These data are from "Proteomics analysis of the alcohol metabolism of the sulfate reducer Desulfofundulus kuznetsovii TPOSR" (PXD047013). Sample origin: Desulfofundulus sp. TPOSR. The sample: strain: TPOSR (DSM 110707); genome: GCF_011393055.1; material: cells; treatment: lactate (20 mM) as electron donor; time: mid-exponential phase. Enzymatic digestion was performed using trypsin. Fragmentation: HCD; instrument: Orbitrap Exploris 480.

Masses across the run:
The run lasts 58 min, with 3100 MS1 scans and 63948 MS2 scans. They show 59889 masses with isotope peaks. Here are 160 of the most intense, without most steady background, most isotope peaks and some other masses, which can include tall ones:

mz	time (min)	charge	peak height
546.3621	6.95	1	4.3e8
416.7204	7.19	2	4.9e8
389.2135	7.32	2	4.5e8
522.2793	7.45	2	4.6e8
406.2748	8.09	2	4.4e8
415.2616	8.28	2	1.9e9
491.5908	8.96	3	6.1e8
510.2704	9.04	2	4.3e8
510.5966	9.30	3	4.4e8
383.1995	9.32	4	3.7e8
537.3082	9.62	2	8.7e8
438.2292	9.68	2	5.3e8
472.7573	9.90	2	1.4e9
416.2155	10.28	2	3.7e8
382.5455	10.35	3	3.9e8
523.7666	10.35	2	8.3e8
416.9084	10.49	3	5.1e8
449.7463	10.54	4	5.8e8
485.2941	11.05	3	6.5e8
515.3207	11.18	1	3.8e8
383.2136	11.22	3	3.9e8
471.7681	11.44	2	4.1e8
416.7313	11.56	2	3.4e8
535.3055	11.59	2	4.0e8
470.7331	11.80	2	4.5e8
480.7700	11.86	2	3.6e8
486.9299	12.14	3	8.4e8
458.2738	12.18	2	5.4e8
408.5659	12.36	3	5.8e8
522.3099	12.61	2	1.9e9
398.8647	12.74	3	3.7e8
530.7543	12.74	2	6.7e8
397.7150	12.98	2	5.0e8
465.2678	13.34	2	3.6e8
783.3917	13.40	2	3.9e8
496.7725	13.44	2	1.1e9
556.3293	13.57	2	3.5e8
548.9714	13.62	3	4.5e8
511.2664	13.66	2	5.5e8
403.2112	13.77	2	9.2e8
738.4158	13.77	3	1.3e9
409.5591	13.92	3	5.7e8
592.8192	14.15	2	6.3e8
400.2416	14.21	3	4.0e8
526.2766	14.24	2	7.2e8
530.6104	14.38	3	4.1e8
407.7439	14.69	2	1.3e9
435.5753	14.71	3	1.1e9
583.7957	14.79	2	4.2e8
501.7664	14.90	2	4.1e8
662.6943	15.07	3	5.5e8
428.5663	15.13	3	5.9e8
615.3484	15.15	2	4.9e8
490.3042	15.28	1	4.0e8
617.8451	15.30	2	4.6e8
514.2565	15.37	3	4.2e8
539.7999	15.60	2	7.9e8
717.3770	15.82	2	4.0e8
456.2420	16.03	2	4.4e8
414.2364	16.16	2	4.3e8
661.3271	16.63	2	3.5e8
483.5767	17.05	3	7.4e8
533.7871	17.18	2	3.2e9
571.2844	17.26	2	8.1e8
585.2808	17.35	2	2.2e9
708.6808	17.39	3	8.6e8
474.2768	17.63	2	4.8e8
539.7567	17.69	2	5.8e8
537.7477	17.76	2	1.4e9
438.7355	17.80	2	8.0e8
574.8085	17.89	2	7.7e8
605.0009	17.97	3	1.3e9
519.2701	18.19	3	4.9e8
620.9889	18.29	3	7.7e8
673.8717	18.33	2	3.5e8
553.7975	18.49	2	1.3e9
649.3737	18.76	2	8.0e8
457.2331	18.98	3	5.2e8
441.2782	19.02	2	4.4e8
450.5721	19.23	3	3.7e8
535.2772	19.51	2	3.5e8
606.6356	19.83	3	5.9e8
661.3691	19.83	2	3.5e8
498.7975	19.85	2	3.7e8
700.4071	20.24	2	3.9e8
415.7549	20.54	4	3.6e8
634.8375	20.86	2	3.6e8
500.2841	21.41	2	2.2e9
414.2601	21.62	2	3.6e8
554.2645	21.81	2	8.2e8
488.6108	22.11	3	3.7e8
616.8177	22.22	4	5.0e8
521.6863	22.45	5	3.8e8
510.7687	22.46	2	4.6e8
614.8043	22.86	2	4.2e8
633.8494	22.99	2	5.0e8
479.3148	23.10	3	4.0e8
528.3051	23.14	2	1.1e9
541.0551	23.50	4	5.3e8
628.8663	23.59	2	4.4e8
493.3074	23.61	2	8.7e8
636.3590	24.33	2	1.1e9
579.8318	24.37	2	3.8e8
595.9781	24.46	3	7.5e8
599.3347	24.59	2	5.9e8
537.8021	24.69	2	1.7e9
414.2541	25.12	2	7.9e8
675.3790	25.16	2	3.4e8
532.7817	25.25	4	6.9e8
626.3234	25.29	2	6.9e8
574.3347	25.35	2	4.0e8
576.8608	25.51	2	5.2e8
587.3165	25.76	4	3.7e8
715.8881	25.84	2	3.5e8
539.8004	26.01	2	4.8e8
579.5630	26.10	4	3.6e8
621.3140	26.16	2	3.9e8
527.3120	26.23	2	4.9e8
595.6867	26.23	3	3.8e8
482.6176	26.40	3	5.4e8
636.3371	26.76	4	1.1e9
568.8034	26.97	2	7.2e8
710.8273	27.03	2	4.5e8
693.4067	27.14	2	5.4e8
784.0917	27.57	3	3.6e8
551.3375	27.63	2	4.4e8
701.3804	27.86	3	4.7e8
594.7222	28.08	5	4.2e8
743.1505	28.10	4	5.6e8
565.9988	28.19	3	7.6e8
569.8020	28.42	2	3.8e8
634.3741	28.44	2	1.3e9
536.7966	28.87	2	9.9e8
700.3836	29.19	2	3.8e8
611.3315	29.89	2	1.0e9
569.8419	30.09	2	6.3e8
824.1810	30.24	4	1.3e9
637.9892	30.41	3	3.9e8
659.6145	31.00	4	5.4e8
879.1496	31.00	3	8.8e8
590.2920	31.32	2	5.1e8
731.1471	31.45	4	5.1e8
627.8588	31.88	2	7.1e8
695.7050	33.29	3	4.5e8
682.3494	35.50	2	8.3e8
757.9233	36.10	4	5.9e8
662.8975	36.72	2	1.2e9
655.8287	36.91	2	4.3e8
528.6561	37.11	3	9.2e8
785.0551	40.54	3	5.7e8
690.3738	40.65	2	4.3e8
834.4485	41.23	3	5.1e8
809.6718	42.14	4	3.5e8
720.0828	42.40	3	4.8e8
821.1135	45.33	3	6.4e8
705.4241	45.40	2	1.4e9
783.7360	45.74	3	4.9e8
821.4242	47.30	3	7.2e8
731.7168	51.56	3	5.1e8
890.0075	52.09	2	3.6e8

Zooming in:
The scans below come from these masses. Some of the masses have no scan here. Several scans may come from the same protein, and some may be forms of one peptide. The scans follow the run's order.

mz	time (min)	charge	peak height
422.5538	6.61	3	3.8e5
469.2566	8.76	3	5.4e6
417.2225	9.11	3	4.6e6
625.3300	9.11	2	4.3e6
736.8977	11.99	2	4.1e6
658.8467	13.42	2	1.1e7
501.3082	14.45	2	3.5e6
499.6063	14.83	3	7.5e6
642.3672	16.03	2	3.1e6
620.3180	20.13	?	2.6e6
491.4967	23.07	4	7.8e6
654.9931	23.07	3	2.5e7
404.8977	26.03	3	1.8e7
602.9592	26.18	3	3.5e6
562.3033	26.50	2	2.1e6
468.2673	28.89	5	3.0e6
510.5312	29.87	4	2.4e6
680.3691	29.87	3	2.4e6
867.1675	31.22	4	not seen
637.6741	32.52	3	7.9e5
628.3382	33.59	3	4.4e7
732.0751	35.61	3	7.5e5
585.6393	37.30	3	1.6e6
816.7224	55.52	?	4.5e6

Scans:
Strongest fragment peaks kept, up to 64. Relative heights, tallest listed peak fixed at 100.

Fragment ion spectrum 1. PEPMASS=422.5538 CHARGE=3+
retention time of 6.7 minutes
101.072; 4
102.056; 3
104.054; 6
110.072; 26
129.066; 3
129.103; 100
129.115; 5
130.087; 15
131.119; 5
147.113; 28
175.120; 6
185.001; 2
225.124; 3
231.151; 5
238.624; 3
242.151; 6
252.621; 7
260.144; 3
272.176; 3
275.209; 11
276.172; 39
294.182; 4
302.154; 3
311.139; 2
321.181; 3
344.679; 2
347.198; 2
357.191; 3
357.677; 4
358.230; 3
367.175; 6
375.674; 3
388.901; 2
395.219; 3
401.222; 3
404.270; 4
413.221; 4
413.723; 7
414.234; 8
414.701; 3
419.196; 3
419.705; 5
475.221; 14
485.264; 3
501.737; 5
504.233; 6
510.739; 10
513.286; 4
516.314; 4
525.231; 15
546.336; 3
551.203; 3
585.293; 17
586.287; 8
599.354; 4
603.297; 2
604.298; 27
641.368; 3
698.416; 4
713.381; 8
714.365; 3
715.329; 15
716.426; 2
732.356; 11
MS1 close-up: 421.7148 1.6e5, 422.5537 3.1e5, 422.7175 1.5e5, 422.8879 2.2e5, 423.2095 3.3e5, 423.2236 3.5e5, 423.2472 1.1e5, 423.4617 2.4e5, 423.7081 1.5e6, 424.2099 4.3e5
Leading candidate: HSAAHVM(+15.99)AQAVK [confident, 99%]
From: Threonine--tRNA ligase (thrS, A0A1M6F7E6, Desulfofundulus thermosubterraneus)
Fragment matches: 101.072 (Q immonium); 104.054 (M immonium); 110.072 (H immonium); 129.103 (y1-H2O); 130.087 (y1-NH3); 147.113 (y1); 252.621 (b5 2+); 302.154 (b6 2+); 367.175 (b4); 375.674 (b7 2+); 401.222 (precursor-CH4SO 3+); 475.221 (b9 2+); 501.737 (b10-H2O 2+); 504.233 (b5); 510.739 (b10 2+); 516.314 (y5); 585.293 (b6-H2O); 599.354 (y6-CH4SO); 603.297 (b6)

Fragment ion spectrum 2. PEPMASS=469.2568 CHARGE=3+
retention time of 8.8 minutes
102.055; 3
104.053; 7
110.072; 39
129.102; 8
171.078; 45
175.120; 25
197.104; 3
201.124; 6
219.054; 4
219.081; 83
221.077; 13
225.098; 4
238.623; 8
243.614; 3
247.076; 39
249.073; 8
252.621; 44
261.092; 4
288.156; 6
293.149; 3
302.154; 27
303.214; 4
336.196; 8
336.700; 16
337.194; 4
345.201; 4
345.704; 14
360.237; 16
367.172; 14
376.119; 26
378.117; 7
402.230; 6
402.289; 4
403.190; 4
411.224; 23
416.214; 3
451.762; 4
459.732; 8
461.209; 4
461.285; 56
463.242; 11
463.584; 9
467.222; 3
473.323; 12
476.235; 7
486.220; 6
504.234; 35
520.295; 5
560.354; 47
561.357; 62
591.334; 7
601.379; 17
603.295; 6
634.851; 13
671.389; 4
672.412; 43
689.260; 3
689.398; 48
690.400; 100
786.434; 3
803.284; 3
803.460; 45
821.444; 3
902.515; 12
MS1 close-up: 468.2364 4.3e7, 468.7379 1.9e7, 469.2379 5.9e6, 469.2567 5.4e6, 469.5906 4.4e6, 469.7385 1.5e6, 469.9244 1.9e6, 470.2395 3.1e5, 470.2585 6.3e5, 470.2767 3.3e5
Compared with scan 1, the neutral mass is about 140.11 Da heavier. Shared peaks include scan 1's b4, b5, b5 2+, b6 and b6 2+.
Leading candidate: HSAAHVMAQAVKR [confident, 99%]
From: Threonine--tRNA ligase (thrS, A0A1M6F7E6, Desulfofundulus thermosubterraneus)
Fragment matches: 104.053 (M immonium); 110.072 (H immonium); 175.120 (y1); 197.104 (a2); 225.098 (b2); 243.614 (b5-H2O 2+); 252.621 (b5 2+); 293.149 (b6-H2O 2+); 302.154 (b6 2+); 303.214 (y2); 367.172 (b4); 402.230 (y7 2+); 402.289 (y3); 403.190 (b8 2+); 451.762 (y8 2+); 463.242 (precursor-H2O 3+); 463.584 (precursor-NH3 3+); 467.222 (b9 2+); 473.323 (y4); 476.235 (a5); 486.220 (b5-H2O); 504.234 (b5); 520.295 (y9 2+); 591.334 (y11 2+); 601.379 (y5); 603.295 (b6); 634.851 (y12 2+); 672.412 (y6); 786.434 (y7-NH3); 803.460 (y7); 902.515 (y8)

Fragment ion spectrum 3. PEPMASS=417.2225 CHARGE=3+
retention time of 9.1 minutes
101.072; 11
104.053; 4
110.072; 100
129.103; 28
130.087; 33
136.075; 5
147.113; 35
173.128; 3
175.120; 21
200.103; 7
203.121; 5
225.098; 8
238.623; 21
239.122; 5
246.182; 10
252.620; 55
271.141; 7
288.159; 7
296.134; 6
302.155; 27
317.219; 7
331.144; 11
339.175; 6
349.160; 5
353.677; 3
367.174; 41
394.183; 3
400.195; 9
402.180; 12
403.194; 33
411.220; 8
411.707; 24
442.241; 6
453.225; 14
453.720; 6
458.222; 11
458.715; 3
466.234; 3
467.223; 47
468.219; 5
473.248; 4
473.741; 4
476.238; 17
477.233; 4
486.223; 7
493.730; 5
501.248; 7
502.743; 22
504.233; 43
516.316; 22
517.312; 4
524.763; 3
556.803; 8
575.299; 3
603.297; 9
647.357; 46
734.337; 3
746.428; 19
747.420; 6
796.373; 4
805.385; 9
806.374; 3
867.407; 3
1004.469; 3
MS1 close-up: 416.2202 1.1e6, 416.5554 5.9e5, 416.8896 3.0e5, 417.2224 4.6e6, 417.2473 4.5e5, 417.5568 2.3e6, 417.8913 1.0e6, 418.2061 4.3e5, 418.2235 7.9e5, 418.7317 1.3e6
Against scan 1, this peptide measures about 15.99 Da lighter. The peaks in common include that scan's b4, b5, b5 2+, b6, b6 2+, y1 and y5. Moved by the same mass, divided by the ion's charge: that scan's b9 2+ to 467.223, b10 2+ to 502.743.
Leading candidate: HSAAHVMAQAVK [confident, 99%]
From: Threonine--tRNA ligase (thrS, A0A1M6F7E6, Desulfofundulus thermosubterraneus)
Fragment matches: 101.072 (Q immonium); 104.053 (M immonium); 110.072 (H immonium); 129.103 (y1-H2O); 130.087 (y1-NH3); 147.113 (y1); 200.103 (AQ internal); 225.098 (b2); 246.182 (y2); 252.620 (b5 2+); 271.141 (AQA internal); 296.134 (b3); 302.155 (b6 2+); 317.219 (y3); 331.144 (MAQ internal); 349.160 (b4-H2O); 367.174 (b4); 402.180 (MAQA internal); 403.194 (b8 2+); 411.220 (precursor-H2O 3+); 442.241 (y8 2+); 458.222 (b9-H2O 2+); 458.715 (b9-NH3 2+); 467.223 (b9 2+); 476.238 (a5); 486.223 (b5-H2O); 502.743 (b10 2+); 504.233 (b5); 516.316 (y5); 556.803 (y11 2+); 603.297 (b6); 647.357 (y6); 734.337 (b7); 746.428 (y7); 805.385 (b8); 1004.469 (b10)

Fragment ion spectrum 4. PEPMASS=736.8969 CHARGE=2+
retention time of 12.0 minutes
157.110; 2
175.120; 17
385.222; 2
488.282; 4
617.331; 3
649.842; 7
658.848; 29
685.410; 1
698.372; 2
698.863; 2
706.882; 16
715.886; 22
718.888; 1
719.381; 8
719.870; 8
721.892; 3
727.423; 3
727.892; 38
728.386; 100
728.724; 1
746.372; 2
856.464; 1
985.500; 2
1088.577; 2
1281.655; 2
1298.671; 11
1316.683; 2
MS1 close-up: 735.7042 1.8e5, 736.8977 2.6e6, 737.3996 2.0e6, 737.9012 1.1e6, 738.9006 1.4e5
Leading candidate: RVEVSREEALER [confident, 99%]
From: Threonine--tRNA ligase (thrS, A0A1M6F7E6, Desulfofundulus thermosubterraneus)
Fragment matches: 157.110 (y1-H2O); 175.120 (y1); 385.222 (b3); 488.282 (y4); 617.331 (y5); 649.842 (b11 2+); 658.848 (y11 2+); 727.423 (b6); 727.892 (precursor-H2O 2+); 728.386 (precursor-NH3 2+); 746.372 (y6); 856.464 (b7); 985.500 (b8); 1088.577 (y9); 1281.655 (b11-NH3); 1298.671 (b11); 1316.683 (y11)

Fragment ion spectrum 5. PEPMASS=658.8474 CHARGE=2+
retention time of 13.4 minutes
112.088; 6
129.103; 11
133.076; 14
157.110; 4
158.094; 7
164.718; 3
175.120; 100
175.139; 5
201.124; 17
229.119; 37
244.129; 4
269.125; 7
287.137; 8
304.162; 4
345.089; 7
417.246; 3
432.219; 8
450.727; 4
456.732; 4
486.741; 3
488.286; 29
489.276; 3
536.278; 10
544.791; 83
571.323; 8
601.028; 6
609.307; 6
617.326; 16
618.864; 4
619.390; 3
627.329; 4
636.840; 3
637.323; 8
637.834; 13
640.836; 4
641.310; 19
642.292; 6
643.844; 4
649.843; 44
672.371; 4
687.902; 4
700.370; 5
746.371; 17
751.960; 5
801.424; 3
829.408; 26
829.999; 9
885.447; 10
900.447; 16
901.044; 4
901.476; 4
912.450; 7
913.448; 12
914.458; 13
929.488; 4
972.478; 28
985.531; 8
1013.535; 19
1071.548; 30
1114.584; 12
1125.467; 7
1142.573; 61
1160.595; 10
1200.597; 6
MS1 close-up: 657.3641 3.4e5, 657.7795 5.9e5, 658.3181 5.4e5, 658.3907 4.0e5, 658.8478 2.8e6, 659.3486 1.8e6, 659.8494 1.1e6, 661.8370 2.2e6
Against scan 4, this peptide measures about 156.10 Da lighter. Shared peaks include scan 4's y1, y4, y5 and y6. Moved by the same mass: that scan's b3 to 229.119 (b2 here), b6 to 571.323 (b5 here), b7 to 700.370 (b6 here), b8 to 829.408 (b7 here), b11 to 1142.573 (b10 here).
Leading candidate: VEVSREEALER [confident, 99%]
From: Threonine--tRNA ligase (thrS, A0A1M6F7E6, Desulfofundulus thermosubterraneus)
Fragment matches: 112.088 (R-NH3 immonium); 157.110 (y1-H2O); 158.094 (y1-NH3); 175.120 (y1); 201.124 (a2); 229.119 (b2); 287.137 (y2-NH3); 304.162 (y2); 417.246 (y3); 450.727 (b8 2+); 486.741 (y8-NH3 2+); 488.286 (y4); 536.278 (y9-NH3 2+); 544.791 (y9 2+); 571.323 (b5); 609.307 (y10 2+); 617.326 (y5); 649.843 (precursor-H2O 2+); 672.371 (a6); 700.370 (b6); 746.371 (y6); 829.408 (b7); 885.447 (y7-NH3); 900.447 (b8); 972.478 (y8-NH3); 985.531 (a9); 1013.535 (b9); 1071.548 (y9-NH3); 1114.584 (a10); 1142.573 (b10); 1200.597 (y10-NH3)

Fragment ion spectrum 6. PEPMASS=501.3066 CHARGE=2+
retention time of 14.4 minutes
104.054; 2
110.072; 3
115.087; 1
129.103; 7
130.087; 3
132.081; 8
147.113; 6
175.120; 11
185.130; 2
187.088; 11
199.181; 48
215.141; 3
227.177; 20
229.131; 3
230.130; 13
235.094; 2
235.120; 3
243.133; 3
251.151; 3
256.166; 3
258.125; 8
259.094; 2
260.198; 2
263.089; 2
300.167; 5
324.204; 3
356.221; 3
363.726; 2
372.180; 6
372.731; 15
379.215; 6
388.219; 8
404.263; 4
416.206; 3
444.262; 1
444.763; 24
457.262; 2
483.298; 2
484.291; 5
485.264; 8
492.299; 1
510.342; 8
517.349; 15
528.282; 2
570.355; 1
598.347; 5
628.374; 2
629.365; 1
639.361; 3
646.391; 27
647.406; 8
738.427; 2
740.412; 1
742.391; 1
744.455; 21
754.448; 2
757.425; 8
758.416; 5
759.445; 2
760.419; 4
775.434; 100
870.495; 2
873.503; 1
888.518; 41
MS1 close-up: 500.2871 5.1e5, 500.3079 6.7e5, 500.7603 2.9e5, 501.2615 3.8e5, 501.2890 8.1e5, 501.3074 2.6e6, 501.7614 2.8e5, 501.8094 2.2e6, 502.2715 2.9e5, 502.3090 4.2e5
Leading candidate: ILEEIRTK [confident, 99%]
From: Threonine--tRNA ligase (thrS, A0A1M6F7E6, Desulfofundulus thermosubterraneus)
Fragment matches: 129.103 (y1-H2O); 130.087 (y1-NH3); 147.113 (y1); 199.181 (a2); 215.141 (LE-CO internal); 227.177 (b2); 243.133 (LE internal); 259.094 (EE internal); 356.221 (b3); 372.180 (LEE internal); 379.215 (y6-H2O 2+); 388.219 (y6 2+); 404.263 (y3); 444.763 (y7 2+); 485.264 (b4); 492.299 (precursor-H2O 2+); 517.349 (y4); 528.282 (EEIR internal); 570.355 (a5); 598.347 (b5); 628.374 (y5-H2O); 629.365 (y5-NH3); 646.391 (y5); 754.448 (b6); 757.425 (y6-H2O); 775.434 (y6); 888.518 (y7)

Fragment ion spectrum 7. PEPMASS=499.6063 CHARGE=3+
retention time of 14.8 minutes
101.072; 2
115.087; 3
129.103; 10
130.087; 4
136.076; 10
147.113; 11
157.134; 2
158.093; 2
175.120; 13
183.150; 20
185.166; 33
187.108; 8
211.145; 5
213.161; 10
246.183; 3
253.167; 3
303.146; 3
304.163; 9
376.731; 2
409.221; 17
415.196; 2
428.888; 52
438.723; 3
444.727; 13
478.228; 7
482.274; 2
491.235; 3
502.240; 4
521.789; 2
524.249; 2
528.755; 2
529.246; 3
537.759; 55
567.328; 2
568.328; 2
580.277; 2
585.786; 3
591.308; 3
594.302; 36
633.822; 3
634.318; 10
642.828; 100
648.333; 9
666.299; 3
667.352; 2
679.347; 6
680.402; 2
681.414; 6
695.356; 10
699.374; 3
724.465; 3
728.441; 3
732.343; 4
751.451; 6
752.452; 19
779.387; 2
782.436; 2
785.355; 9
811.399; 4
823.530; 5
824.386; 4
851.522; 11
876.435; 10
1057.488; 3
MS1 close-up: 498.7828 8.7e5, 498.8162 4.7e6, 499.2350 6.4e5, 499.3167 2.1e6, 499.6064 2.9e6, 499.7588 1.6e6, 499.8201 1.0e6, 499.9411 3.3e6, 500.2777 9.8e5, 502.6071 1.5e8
Leading candidate: VLPIADRHAS(+27.99)YAR [fairly confident, 90%]
From: Threonine--tRNA ligase (thrS, A0A1M6F7E6, Desulfofundulus thermosubterraneus)
Fragment matches: 136.076 (Y immonium); 158.093 (y1-NH3); 175.120 (y1); 183.150 (LP-CO internal); 185.166 (a2); 211.145 (LP internal); 213.161 (b2); 409.221 (y3); 428.888 (y11 3+); 444.727 (y7 2+); 502.240 (y8 2+); 524.249 (y4); 528.755 (y9-H2O 2+); 529.246 (y9-NH3 2+); 537.759 (y9 2+); 585.786 (y10-NH3 2+); 594.302 (y10 2+); 633.822 (y11-H2O 2+); 634.318 (y11-NH3 2+); 642.828 (y11 2+); 699.374 (y12 2+); 732.343 (y6); 1057.488 (y9-NH3)

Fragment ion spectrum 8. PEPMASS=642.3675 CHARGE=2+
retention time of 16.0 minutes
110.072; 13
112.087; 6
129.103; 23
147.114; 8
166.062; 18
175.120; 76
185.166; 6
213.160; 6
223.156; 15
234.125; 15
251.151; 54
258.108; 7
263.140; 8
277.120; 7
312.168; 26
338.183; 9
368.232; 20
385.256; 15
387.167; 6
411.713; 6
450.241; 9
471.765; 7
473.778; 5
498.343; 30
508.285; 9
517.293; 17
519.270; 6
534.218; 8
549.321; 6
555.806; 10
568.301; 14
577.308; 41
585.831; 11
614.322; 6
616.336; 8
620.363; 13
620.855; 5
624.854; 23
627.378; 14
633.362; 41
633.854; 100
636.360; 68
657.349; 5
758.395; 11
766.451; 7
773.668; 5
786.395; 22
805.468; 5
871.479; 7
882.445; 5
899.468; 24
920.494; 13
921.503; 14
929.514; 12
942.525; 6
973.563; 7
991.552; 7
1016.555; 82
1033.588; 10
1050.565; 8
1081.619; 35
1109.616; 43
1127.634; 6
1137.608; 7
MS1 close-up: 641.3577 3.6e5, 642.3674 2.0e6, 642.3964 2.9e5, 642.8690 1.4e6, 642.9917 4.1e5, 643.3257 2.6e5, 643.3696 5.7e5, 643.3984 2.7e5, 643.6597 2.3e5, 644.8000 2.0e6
Leading candidate: LHSYRELPIR [confident, 99%]
From: Threonine--tRNA ligase (thrS, A0A1M6F7E6, Desulfofundulus thermosubterraneus)
Fragment matches: 110.072 (H immonium); 112.087 (R-NH3 immonium); 175.120 (y1); 223.156 (a2); 251.151 (b2); 338.183 (b3); 368.232 (y3-NH3); 385.256 (y3); 450.241 (b7 2+); 473.778 (y7 2+); 498.343 (y4); 508.285 (y8-H2O 2+); 517.293 (y8 2+); 577.308 (y9-NH3 2+); 585.831 (y9 2+); 627.378 (y5); 633.362 (precursor-H2O 2+); 633.854 (precursor-NH3 2+); 657.349 (b5); 758.395 (a6); 766.451 (y6-NH3); 786.395 (b6); 871.479 (a7); 882.445 (b7-NH3); 899.468 (b7); 929.514 (y7-NH3); 1016.555 (y8-NH3); 1033.588 (y8); 1081.619 (a9); 1109.616 (b9)

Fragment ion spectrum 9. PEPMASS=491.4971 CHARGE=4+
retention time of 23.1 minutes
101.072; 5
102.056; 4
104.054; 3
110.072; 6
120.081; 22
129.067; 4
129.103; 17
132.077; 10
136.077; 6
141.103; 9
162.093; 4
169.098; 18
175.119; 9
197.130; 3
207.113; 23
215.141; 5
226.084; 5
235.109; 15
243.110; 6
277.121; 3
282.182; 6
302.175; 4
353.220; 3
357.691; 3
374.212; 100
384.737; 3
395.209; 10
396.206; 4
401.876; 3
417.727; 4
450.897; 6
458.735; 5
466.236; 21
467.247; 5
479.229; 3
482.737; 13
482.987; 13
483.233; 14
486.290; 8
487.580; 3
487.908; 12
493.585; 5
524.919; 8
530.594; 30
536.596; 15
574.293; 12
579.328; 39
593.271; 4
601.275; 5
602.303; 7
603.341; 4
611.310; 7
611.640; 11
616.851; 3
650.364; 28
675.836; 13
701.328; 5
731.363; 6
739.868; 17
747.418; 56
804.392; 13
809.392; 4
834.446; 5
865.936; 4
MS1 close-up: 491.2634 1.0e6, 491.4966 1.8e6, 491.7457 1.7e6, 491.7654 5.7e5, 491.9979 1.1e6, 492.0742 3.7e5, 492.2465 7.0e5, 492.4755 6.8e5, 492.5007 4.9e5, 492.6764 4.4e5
Leading candidate: NQLEQFWREEHYKR [confident, 99%]
From: Threonine--tRNA ligase (thrS, A0A1M6F7E6, Desulfofundulus thermosubterraneus)
Fragment matches: 101.072 (Q immonium); 102.056 (E immonium); 110.072 (H immonium); 120.081 (F immonium); 136.077 (Y immonium); 175.119 (y1); 226.084 (b2-NH3); 243.110 (b2); 302.175 (y4 2+); 357.691 (y5-H2O 2+); 401.876 (y8 3+); 450.897 (y9 3+); 493.585 (y10 3+); 536.596 (y11 3+); 574.293 (y12 3+); 601.275 (WREE internal); 602.303 (y8 2+); 603.341 (y4); 675.836 (y9 2+); 731.363 (y10-NH3 2+); 739.868 (y10 2+); 804.392 (y11 2+)

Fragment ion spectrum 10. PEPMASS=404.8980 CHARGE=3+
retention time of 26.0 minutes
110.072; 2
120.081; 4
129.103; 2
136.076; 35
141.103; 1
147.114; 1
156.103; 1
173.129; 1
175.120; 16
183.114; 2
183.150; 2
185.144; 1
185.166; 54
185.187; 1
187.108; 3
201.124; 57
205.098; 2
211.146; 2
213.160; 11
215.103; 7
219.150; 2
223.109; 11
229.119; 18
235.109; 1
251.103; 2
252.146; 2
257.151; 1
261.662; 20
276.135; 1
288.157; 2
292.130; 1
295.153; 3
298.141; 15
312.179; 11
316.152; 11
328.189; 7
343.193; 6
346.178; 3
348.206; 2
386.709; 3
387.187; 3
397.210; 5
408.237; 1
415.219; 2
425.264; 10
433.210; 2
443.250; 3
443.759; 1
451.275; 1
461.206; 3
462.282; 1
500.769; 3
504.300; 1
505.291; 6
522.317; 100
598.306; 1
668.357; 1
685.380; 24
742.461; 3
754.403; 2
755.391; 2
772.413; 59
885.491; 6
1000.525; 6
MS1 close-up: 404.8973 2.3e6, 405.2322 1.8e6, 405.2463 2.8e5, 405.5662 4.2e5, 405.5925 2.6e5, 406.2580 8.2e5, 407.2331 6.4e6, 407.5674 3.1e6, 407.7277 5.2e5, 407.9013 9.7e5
Leading candidate: LVDLSYPLHR [confident, 99%]
From: Threonine--tRNA ligase (thrS, A0A1M6F7E6, Desulfofundulus thermosubterraneus)
Fragment matches: 110.072 (H immonium); 136.076 (Y immonium); 173.129 (LS-CO internal); 175.120 (y1); 183.114 (LS-H2O internal); 183.150 (PL-CO internal); 185.166 (a2); 187.108 (VD-CO internal); 201.124 (LS internal); 211.146 (PL internal); 213.160 (b2); 215.103 (VD internal); 223.109 (SY-CO internal); 229.119 (DL internal); 251.103 (SY internal); 261.662 (y4 2+); 295.153 (y2-NH3); 298.141 (DLS-H2O internal); 312.179 (y2); 316.152 (DLS internal); 328.189 (b3); 343.193 (y5 2+); 348.206 (PLH internal); 386.709 (y6 2+); 408.237 (y3-NH3); 415.219 (VDLS internal); 425.264 (y3); 443.250 (y7 2+); 500.769 (y8 2+); 505.291 (y4-NH3); 522.317 (y4); 668.357 (y5-NH3); 685.380 (y5); 754.403 (y6-H2O); 755.391 (y6-NH3); 772.413 (y6); 885.491 (y7); 1000.525 (y8)

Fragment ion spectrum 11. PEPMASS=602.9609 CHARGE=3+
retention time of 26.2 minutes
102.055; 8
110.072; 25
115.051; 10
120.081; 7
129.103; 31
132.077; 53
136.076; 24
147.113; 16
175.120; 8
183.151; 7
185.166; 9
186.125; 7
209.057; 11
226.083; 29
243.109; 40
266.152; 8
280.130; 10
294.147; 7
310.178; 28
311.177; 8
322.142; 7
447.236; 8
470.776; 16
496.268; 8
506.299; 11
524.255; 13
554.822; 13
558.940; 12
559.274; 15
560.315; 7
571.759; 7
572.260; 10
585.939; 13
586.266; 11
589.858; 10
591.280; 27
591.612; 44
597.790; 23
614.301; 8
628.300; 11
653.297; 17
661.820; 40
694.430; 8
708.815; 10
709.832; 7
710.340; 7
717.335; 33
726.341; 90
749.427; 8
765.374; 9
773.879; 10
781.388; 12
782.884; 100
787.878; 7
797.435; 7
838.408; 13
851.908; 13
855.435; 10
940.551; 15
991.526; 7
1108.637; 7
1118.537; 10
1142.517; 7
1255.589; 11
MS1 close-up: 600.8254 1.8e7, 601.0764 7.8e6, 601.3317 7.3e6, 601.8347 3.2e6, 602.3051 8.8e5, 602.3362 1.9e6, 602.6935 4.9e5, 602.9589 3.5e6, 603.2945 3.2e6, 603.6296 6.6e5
Against scan 9, this peptide measures about 156.10 Da lighter. The peaks in common include that scan's b2. Moved by the same mass, divided by the ion's charge: scan 9's y4 to 447.236 (y3 here), y8 2+ to 524.255 (y7 2+ here), y9 2+ to 597.790 (y8 2+ here), y10 2+ to 661.820 (y9 2+ here), y11 2+ to 726.341 (y10 2+ here).
Leading candidate: NQLEQFWREEHYK [confident, 99%]
From: Threonine--tRNA ligase (thrS, A0A1M6F7E6, Desulfofundulus thermosubterraneus)
Fragment matches: 102.055 (E immonium); 110.072 (H immonium); 120.081 (F immonium); 129.103 (y1-H2O); 136.076 (Y immonium); 147.113 (y1); 226.083 (b2-NH3); 243.109 (b2); 280.130 (y4-NH3 2+); 310.178 (y2); 447.236 (y3); 524.255 (y7 2+); 597.790 (y8 2+); 661.820 (y9 2+); 717.335 (y10-H2O 2+); 726.341 (y10 2+); 773.879 (y11-H2O 2+); 782.884 (y11 2+)

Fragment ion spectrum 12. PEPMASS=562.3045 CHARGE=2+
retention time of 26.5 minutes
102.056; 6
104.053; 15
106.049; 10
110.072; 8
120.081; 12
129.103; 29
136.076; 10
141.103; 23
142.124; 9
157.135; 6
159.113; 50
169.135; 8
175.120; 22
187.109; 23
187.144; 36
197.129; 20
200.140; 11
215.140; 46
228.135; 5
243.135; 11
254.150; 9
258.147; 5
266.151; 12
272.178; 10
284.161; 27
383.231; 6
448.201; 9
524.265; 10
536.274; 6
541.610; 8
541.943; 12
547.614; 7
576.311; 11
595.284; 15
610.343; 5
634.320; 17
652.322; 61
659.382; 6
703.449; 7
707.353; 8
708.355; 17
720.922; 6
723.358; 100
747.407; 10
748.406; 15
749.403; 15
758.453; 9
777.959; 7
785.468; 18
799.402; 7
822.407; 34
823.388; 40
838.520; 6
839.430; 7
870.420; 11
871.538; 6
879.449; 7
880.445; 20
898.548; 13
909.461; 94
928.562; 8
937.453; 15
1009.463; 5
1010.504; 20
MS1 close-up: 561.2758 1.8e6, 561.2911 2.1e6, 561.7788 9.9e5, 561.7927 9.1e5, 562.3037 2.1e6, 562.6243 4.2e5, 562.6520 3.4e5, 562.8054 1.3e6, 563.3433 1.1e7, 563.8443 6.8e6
Leading candidate: LTSVAGAYWR [fairly confident, 90%]
From: Threonine--tRNA ligase (thrS, A0A1M6F7E6, Desulfofundulus thermosubterraneus)
Fragment matches: 136.076 (Y immonium); 159.113 (SV-CO internal); 175.120 (y1); 187.109 (SV internal); 187.144 (a2); 197.129 (b2-H2O); 215.140 (b2); 228.135 (VAG internal); 258.147 (SVA internal); 284.161 (b3-H2O); 383.231 (b4-H2O); 524.265 (y3); 652.322 (y5); 723.358 (y6); 909.461 (y8); 1010.504 (y9)

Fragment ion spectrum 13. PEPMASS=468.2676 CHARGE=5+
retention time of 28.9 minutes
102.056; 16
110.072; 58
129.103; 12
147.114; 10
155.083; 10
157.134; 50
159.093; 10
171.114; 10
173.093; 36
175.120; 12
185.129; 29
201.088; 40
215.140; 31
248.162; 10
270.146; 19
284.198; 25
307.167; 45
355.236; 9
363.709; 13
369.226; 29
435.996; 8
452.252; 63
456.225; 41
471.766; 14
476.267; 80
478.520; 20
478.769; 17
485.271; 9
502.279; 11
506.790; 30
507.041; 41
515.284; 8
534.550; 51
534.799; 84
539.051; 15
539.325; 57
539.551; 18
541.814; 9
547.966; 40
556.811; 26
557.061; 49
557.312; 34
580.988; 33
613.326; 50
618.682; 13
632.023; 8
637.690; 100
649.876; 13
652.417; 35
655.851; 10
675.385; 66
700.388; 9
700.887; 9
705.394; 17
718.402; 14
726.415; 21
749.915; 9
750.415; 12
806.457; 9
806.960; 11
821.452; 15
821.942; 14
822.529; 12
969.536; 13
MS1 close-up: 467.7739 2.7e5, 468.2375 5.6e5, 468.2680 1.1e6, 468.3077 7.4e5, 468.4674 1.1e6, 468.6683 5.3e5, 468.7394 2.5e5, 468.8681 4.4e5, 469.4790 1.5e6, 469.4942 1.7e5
Leading candidate: LAELGLVHRHELSGVLHGLMR [confident, 99%]
From: Threonine--tRNA ligase (thrS, A0A1M6F7E6, Desulfofundulus thermosubterraneus)
Fragment matches: 102.056 (E immonium); 110.072 (H immonium); 157.134 (a2); 171.114 (LG internal); 173.093 (AE-CO internal); 175.120 (y1); 185.129 (b2); 201.088 (AE internal); 284.198 (LGL internal); 307.167 (y5 2+); 363.709 (y6 2+); 476.267 (y4); 485.271 (y9 2+); 502.279 (y13 3+); 541.814 (y10 2+); 547.966 (y14 3+); 580.988 (y15 3+); 613.326 (y5); 618.682 (y16 3+); 637.690 (y17 3+); 675.385 (y18 3+); 718.402 (y19 3+); 726.415 (y6); 806.457 (b15 2+); 806.960 (b15 2+ 13C); 821.452 (y14 2+); 969.536 (y9)

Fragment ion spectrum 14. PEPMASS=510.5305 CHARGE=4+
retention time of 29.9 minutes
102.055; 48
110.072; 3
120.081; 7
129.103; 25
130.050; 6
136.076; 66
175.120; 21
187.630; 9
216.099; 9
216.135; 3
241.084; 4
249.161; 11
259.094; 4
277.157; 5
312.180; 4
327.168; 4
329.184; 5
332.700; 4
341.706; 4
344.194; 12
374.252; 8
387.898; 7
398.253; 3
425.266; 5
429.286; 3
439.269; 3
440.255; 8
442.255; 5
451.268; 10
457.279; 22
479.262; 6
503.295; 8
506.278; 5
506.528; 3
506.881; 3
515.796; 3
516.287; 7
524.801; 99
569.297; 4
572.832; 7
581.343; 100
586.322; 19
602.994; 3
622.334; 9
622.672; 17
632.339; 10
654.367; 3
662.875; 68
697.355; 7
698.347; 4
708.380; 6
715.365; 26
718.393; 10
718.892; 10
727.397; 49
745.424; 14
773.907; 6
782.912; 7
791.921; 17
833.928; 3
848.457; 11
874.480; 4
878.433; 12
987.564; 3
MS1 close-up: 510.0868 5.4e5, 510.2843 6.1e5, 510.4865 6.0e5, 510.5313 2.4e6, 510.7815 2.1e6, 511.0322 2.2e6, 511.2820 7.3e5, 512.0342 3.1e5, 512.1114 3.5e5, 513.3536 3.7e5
Leading candidate: KSQLEEYLFRIEEAKR [confident, 99%]
From: Threonine--tRNA ligase (thrS, A0A1M6F7E6, Desulfofundulus thermosubterraneus)
Fragment matches: 102.055 (E immonium); 120.081 (F immonium); 136.076 (Y immonium); 175.120 (y1); 187.630 (y3 2+); 216.099 (SQ internal); 216.135 (b2); 241.084 (EE-H2O internal); 249.161 (YL-CO internal); 259.094 (EE internal); 277.157 (YL internal); 327.168 (b3-NH3); 329.184 (SQL internal); 344.194 (b3); 374.252 (y3); 387.898 (y9 3+); 429.286 (a4); 439.269 (b4-H2O); 440.255 (b4-NH3); 442.255 (y10 3+); 451.268 (y7 2+); 457.279 (b4); 503.295 (y4); 506.278 (precursor-NH3 4+); 506.528 (precursor-NH3 4+ 13C); 515.796 (y8-H2O 2+); 516.287 (y8-NH3 2+); 524.801 (y8 2+); 569.297 (b5-NH3); 572.832 (y9-NH3 2+); 581.343 (y9 2+); 586.322 (b5); 622.334 (b15 3+); 622.672 (b15 3+ 13C); 632.339 (y5); 654.367 (y10-NH3 2+); 662.875 (y10 2+); 697.355 (b6-H2O); 715.365 (b6); 718.393 (y11-H2O 2+); 718.892 (y11-H2O 2+ 13C); 727.397 (y11 2+); 745.424 (y6); 782.912 (y12-H2O 2+); 791.921 (y12 2+); 848.457 (y13 2+); 878.433 (b7)

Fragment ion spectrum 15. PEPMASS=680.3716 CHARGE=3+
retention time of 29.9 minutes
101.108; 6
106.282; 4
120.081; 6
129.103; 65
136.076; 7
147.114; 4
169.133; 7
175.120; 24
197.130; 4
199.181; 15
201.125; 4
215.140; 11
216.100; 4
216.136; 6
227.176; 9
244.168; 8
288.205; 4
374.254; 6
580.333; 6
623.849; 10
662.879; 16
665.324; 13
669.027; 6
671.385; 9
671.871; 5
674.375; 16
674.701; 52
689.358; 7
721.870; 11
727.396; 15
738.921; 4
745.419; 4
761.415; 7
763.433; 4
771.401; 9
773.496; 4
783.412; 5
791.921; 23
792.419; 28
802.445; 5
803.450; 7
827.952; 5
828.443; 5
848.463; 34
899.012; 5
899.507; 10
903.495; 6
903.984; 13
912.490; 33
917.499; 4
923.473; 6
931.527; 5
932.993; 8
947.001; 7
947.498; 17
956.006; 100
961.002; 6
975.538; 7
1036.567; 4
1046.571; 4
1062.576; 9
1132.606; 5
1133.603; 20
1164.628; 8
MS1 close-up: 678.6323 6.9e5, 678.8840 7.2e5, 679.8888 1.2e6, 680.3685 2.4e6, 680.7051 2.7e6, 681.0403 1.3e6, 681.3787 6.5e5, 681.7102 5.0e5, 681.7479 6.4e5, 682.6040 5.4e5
Same neutral mass as scan 14, at another charge and at about the same time. Shared peaks include scan 14's b2, y1, y3, y6, y10 2+, y11 2+, y12 2+ and y13 2+.
Leading candidate: KSQLEEYLFRIEEAKR [confident, 99%]
From: Threonine--tRNA ligase (thrS, A0A1M6F7E6, Desulfofundulus thermosubterraneus)
Fragment matches: 101.108 (a1); 120.081 (F immonium); 136.076 (Y immonium); 175.120 (y1); 216.100 (SQ internal); 216.136 (b2); 374.254 (y3); 662.879 (y10 2+); 674.375 (precursor-H2O 3+); 674.701 (precursor-NH3 3+); 727.396 (y11 2+); 745.419 (y6); 783.412 (y12-NH3 2+); 791.921 (y12 2+); 792.419 (y12 2+ 13C); 848.463 (y13 2+); 903.495 (y14-H2O 2+); 903.984 (y14-NH3 2+); 912.490 (y14 2+); 932.993 (b15 2+); 947.001 (y15-H2O 2+); 947.498 (y15-NH3 2+); 956.006 (y15 2+)

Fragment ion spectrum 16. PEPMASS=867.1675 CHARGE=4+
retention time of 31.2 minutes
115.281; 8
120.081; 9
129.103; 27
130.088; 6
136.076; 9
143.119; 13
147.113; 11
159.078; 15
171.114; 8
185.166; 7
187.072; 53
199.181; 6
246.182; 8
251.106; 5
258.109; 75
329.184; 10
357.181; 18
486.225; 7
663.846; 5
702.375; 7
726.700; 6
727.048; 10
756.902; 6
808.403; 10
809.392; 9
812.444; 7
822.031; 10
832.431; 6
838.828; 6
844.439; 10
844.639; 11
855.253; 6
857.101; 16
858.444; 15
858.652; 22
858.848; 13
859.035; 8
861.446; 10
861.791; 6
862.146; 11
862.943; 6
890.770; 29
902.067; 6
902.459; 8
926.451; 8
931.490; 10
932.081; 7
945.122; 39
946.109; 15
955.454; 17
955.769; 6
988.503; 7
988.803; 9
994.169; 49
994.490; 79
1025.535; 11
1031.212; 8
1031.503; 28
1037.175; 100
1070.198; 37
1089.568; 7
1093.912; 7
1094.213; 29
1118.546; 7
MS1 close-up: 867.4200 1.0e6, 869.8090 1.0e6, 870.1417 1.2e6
Leading candidate: DAAVEFYTFEDEPGRDAFRHSAAHVMAQAVK [fairly confident, 90%]
From: Threonine--tRNA ligase (thrS, A0A1M6F7E6, Desulfofundulus thermosubterraneus)
Fragment matches: 120.081 (F immonium); 129.103 (y1-H2O); 130.088 (y1-NH3); 136.076 (Y immonium); 143.119 (AV-CO internal); 147.113 (y1); 159.078 (a2); 171.114 (AV internal); 187.072 (b2); 246.182 (y2); 258.109 (b3); 329.184 (a4); 357.181 (b4); 486.225 (b5); 726.700 (y20 3+); 812.444 (y15 2+); 861.446 (y16-NH3 2+); 890.770 (y24 3+); 945.122 (y25 3+); 1037.175 (y27 3+); 1070.198 (y28 3+); 1089.568 (y20 2+)

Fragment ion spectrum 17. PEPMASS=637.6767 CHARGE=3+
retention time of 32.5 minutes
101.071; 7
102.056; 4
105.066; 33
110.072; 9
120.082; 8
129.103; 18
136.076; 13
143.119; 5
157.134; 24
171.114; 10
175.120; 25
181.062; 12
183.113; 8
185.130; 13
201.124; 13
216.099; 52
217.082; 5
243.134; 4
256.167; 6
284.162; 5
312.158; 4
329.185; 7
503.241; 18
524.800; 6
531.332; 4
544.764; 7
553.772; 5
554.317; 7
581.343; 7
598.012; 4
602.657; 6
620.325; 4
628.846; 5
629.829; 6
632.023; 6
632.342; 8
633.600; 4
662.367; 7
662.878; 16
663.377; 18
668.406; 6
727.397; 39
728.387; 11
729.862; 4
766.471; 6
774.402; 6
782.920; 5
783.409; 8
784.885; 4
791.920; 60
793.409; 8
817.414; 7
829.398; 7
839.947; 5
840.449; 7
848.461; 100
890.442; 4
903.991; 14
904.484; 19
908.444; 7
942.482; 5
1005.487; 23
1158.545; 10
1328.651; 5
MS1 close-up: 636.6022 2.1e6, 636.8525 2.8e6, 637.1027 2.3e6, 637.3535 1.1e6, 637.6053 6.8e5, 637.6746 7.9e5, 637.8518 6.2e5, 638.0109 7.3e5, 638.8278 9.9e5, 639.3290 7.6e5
Against scan 14, this peptide measures about 128.08 Da lighter. Shared peaks include scan 14's y1, y5, y8 2+, y9 2+, y10 2+, y11 2+, y12 2+ and y13 2+.
Leading candidate: SQLEEYLFRIEEAKR [confident, 99%]
From: Threonine--tRNA ligase (thrS, A0A1M6F7E6, Desulfofundulus thermosubterraneus)
Fragment matches: 101.071 (Q immonium); 102.056 (E immonium); 120.082 (F immonium); 136.076 (Y immonium); 175.120 (y1); 216.099 (b2); 243.134 (LE internal); 312.158 (b3-NH3); 329.185 (b3); 524.800 (y8 2+); 581.343 (y9 2+); 632.342 (y5); 662.878 (y10 2+); 663.377 (y10 2+ 13C); 727.397 (y11 2+); 782.920 (y12-H2O 2+); 783.409 (y12-NH3 2+); 791.920 (y12 2+); 839.947 (y13-NH3 2+); 840.449 (y13-NH3 2+ 13C); 848.461 (y13 2+)

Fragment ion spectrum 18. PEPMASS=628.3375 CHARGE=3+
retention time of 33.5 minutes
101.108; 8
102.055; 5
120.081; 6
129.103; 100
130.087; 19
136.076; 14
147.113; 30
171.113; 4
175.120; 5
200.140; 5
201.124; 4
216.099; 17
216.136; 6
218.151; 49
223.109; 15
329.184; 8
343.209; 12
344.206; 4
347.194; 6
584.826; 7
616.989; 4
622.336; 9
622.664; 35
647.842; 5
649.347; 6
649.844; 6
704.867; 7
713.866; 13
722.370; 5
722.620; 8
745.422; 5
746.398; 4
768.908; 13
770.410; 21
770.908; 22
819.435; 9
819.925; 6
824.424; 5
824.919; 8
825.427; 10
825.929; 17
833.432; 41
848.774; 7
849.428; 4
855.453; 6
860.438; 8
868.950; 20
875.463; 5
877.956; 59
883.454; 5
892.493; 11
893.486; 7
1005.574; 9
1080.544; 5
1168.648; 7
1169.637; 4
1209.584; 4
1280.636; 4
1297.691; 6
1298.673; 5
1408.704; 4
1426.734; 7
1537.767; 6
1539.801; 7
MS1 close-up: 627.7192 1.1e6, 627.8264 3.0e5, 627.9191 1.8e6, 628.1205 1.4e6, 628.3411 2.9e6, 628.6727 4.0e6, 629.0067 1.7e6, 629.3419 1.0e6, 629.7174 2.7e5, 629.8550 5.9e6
Compared with scan 14, this peptide measures about 156.10 Da lighter. The peaks in common include that scan's b2. Moved by the same mass, divided by the ion's charge: scan 14's y3 to 218.151 (y2 here), y4 to 347.194 (y3 here), y10 2+ to 584.826 (y9 2+ here), y11 2+ to 649.347 (y10 2+ here), y12 2+ to 713.866 (y11 2+ here).
Leading candidate: KSQLEEYLFRIEEAK [confident, 99%]
From: Threonine--tRNA ligase (thrS, A0A1M6F7E6, Desulfofundulus thermosubterraneus)
Fragment matches: 101.108 (a1); 102.055 (E immonium); 120.081 (F immonium); 129.103 (y1-H2O); 130.087 (y1-NH3); 136.076 (Y immonium); 147.113 (y1); 200.140 (y2-H2O); 201.124 (y2-NH3); 216.099 (SQ internal); 216.136 (b2); 218.151 (y2); 329.184 (y3-H2O); 347.194 (y3); 584.826 (y9 2+); 622.336 (precursor-H2O 3+); 622.664 (precursor-NH3 3+); 647.842 (b10 2+); 649.347 (y10 2+); 649.844 (y10 2+ 13C); 704.867 (y11-H2O 2+); 713.866 (y11 2+); 745.422 (y6); 768.908 (b12 2+); 770.410 (y12 2+); 770.908 (y12 2+ 13C); 824.424 (b13-H2O 2+); 824.919 (b13-NH3 2+); 825.427 (y13-H2O 2+); 825.929 (y13-NH3 2+); 833.432 (b13 2+); 860.438 (b14-NH3 2+); 868.950 (b14 2+); 875.463 (y7-NH3); 877.956 (y14 2+); 892.493 (y7); 1005.574 (y8); 1168.648 (y9); 1297.691 (y10); 1408.704 (y11-H2O); 1426.734 (y11); 1539.801 (y12)

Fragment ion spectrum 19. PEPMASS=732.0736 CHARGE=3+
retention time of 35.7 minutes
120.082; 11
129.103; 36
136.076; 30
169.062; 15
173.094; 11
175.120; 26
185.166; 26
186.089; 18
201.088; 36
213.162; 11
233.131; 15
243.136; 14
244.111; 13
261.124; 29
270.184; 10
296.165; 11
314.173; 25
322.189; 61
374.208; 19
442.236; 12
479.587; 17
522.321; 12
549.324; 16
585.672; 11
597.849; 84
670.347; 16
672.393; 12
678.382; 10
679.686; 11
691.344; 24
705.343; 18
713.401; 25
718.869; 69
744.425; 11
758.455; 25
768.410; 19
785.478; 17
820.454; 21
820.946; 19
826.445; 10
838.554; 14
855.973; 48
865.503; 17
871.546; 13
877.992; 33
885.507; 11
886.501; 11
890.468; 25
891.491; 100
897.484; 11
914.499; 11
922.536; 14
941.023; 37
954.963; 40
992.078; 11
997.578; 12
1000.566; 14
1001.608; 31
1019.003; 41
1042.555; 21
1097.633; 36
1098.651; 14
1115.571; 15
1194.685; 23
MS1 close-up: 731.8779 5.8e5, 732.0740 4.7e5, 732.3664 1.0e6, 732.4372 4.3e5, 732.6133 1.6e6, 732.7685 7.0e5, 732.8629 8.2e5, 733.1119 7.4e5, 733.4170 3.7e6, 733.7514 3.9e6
Relative to scan 10, this peptide measures about 981.53 Da heavier. Shared peaks include scan 10's y1, y4 and y7. Moved by the same mass: scan 10's b2 to 1194.685 (b12 here).
Leading candidate: EALVAAVDGRLVDLSYPLHR [confident, 98%]
From: Threonine--tRNA ligase (thrS, A0A1M6F7E6, Desulfofundulus thermosubterraneus)
Fragment matches: 136.076 (Y immonium); 173.094 (a2); 175.120 (y1); 201.088 (b2); 296.165 (b3-H2O); 314.173 (b3); 374.208 (YPL internal); 522.321 (y4); 597.849 (b12 2+); 713.401 (y12 2+); 820.454 (y14 2+); 826.445 (b9); 855.973 (y15 2+); 885.507 (y7); 891.491 (y16 2+); 941.023 (y17 2+); 997.578 (y18 2+); 1194.685 (b12)

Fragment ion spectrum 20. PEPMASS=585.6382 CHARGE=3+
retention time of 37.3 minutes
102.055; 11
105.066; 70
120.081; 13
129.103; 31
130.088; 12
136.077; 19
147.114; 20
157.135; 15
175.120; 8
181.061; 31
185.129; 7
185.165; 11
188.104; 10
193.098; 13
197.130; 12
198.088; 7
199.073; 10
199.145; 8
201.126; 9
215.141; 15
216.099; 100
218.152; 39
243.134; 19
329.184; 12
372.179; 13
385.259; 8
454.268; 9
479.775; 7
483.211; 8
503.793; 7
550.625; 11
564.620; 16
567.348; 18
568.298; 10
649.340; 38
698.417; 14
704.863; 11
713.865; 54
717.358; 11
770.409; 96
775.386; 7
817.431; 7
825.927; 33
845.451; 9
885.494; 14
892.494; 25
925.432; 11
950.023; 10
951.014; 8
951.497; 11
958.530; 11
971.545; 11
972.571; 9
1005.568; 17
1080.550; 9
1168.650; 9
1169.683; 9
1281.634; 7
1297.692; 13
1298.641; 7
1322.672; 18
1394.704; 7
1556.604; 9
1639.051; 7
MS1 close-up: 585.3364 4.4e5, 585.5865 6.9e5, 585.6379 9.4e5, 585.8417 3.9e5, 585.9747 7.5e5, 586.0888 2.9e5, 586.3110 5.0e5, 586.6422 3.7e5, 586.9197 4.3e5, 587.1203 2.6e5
Relative to scan 18, this peptide measures about 128.10 Da lighter. Recurring here: scan 18's y2, y7, y8, y9, y10, y10 2+, y11 2+ and y12 2+. Moved by the same mass, divided by the ion's charge: that scan's b12 2+ to 704.863 (b11 2+ here).
Leading candidate: SQLEEYLFRIEEAK [confident, 99%]
From: Threonine--tRNA ligase (thrS, A0A1M6F7E6, Desulfofundulus thermosubterraneus)
Fragment matches: 102.055 (E immonium); 120.081 (F immonium); 129.103 (y1-H2O); 130.088 (y1-NH3); 136.077 (Y immonium); 147.114 (y1); 188.104 (a2); 198.088 (b2-H2O); 199.073 (b2-NH3); 201.126 (y2-NH3); 215.141 (LE-CO internal); 216.099 (b2); 218.152 (y2); 243.134 (LE internal); 329.184 (b3); 372.179 (LEE internal); 649.340 (y10 2+); 704.863 (b11 2+); 713.865 (y11 2+); 770.409 (y12 2+); 825.927 (y13-NH3 2+); 892.494 (y7); 1005.568 (y8); 1168.650 (y9); 1297.692 (y10)

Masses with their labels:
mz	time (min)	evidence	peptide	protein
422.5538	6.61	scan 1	HSAAHVM(+15.99)AQAVK	thrS
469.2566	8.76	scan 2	HSAAHVMAQAVKR	thrS
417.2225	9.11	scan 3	HSAAHVMAQAVK	thrS
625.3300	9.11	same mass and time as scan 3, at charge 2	HSAAHVMAQAVK	thrS
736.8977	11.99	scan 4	RVEVSREEALER	thrS
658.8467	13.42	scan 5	VEVSREEALER	thrS
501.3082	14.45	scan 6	ILEEIRTK	thrS
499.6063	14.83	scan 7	VLPIADRHAS(+27.99)YAR	thrS
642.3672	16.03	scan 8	LHSYRELPIR	thrS
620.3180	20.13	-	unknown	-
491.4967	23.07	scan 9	NQLEQFWREEHYKR	thrS
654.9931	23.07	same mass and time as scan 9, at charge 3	NQLEQFWREEHYKR	thrS
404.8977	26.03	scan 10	LVDLSYPLHR	thrS
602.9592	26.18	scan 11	NQLEQFWREEHYK	thrS
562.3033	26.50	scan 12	LTSVAGAYWR	thrS
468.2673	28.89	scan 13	LAELGLVHRHELSGVLHGLMR	thrS
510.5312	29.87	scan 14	KSQLEEYLFRIEEAKR	thrS
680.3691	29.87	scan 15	KSQLEEYLFRIEEAKR	thrS
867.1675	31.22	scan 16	DAAVEFYTFEDEPGRDAFRHSAAHVMAQAVK	thrS
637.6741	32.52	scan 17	SQLEEYLFRIEEAKR	thrS
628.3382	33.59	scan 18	KSQLEEYLFRIEEAK	thrS
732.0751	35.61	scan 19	EALVAAVDGRLVDLSYPLHR	thrS
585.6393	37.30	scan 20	SQLEEYLFRIEEAK	thrS
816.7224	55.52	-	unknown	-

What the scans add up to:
- Scans 1, 2, 3, 4, 5, 6, 7, 8, 9, 10, 11, 12, 13, 14, 15, 16, 17, 18, 19 and 20: 18 peptides of Threonine--tRNA ligase (thrS, A0A1M6F7E6, Desulfofundulus thermosubterraneus). These scans cover residues 34-85, 136-147, 197-206, 225-240, 274-287, 344-374, 542-554 and 626-633 of its 636 residues.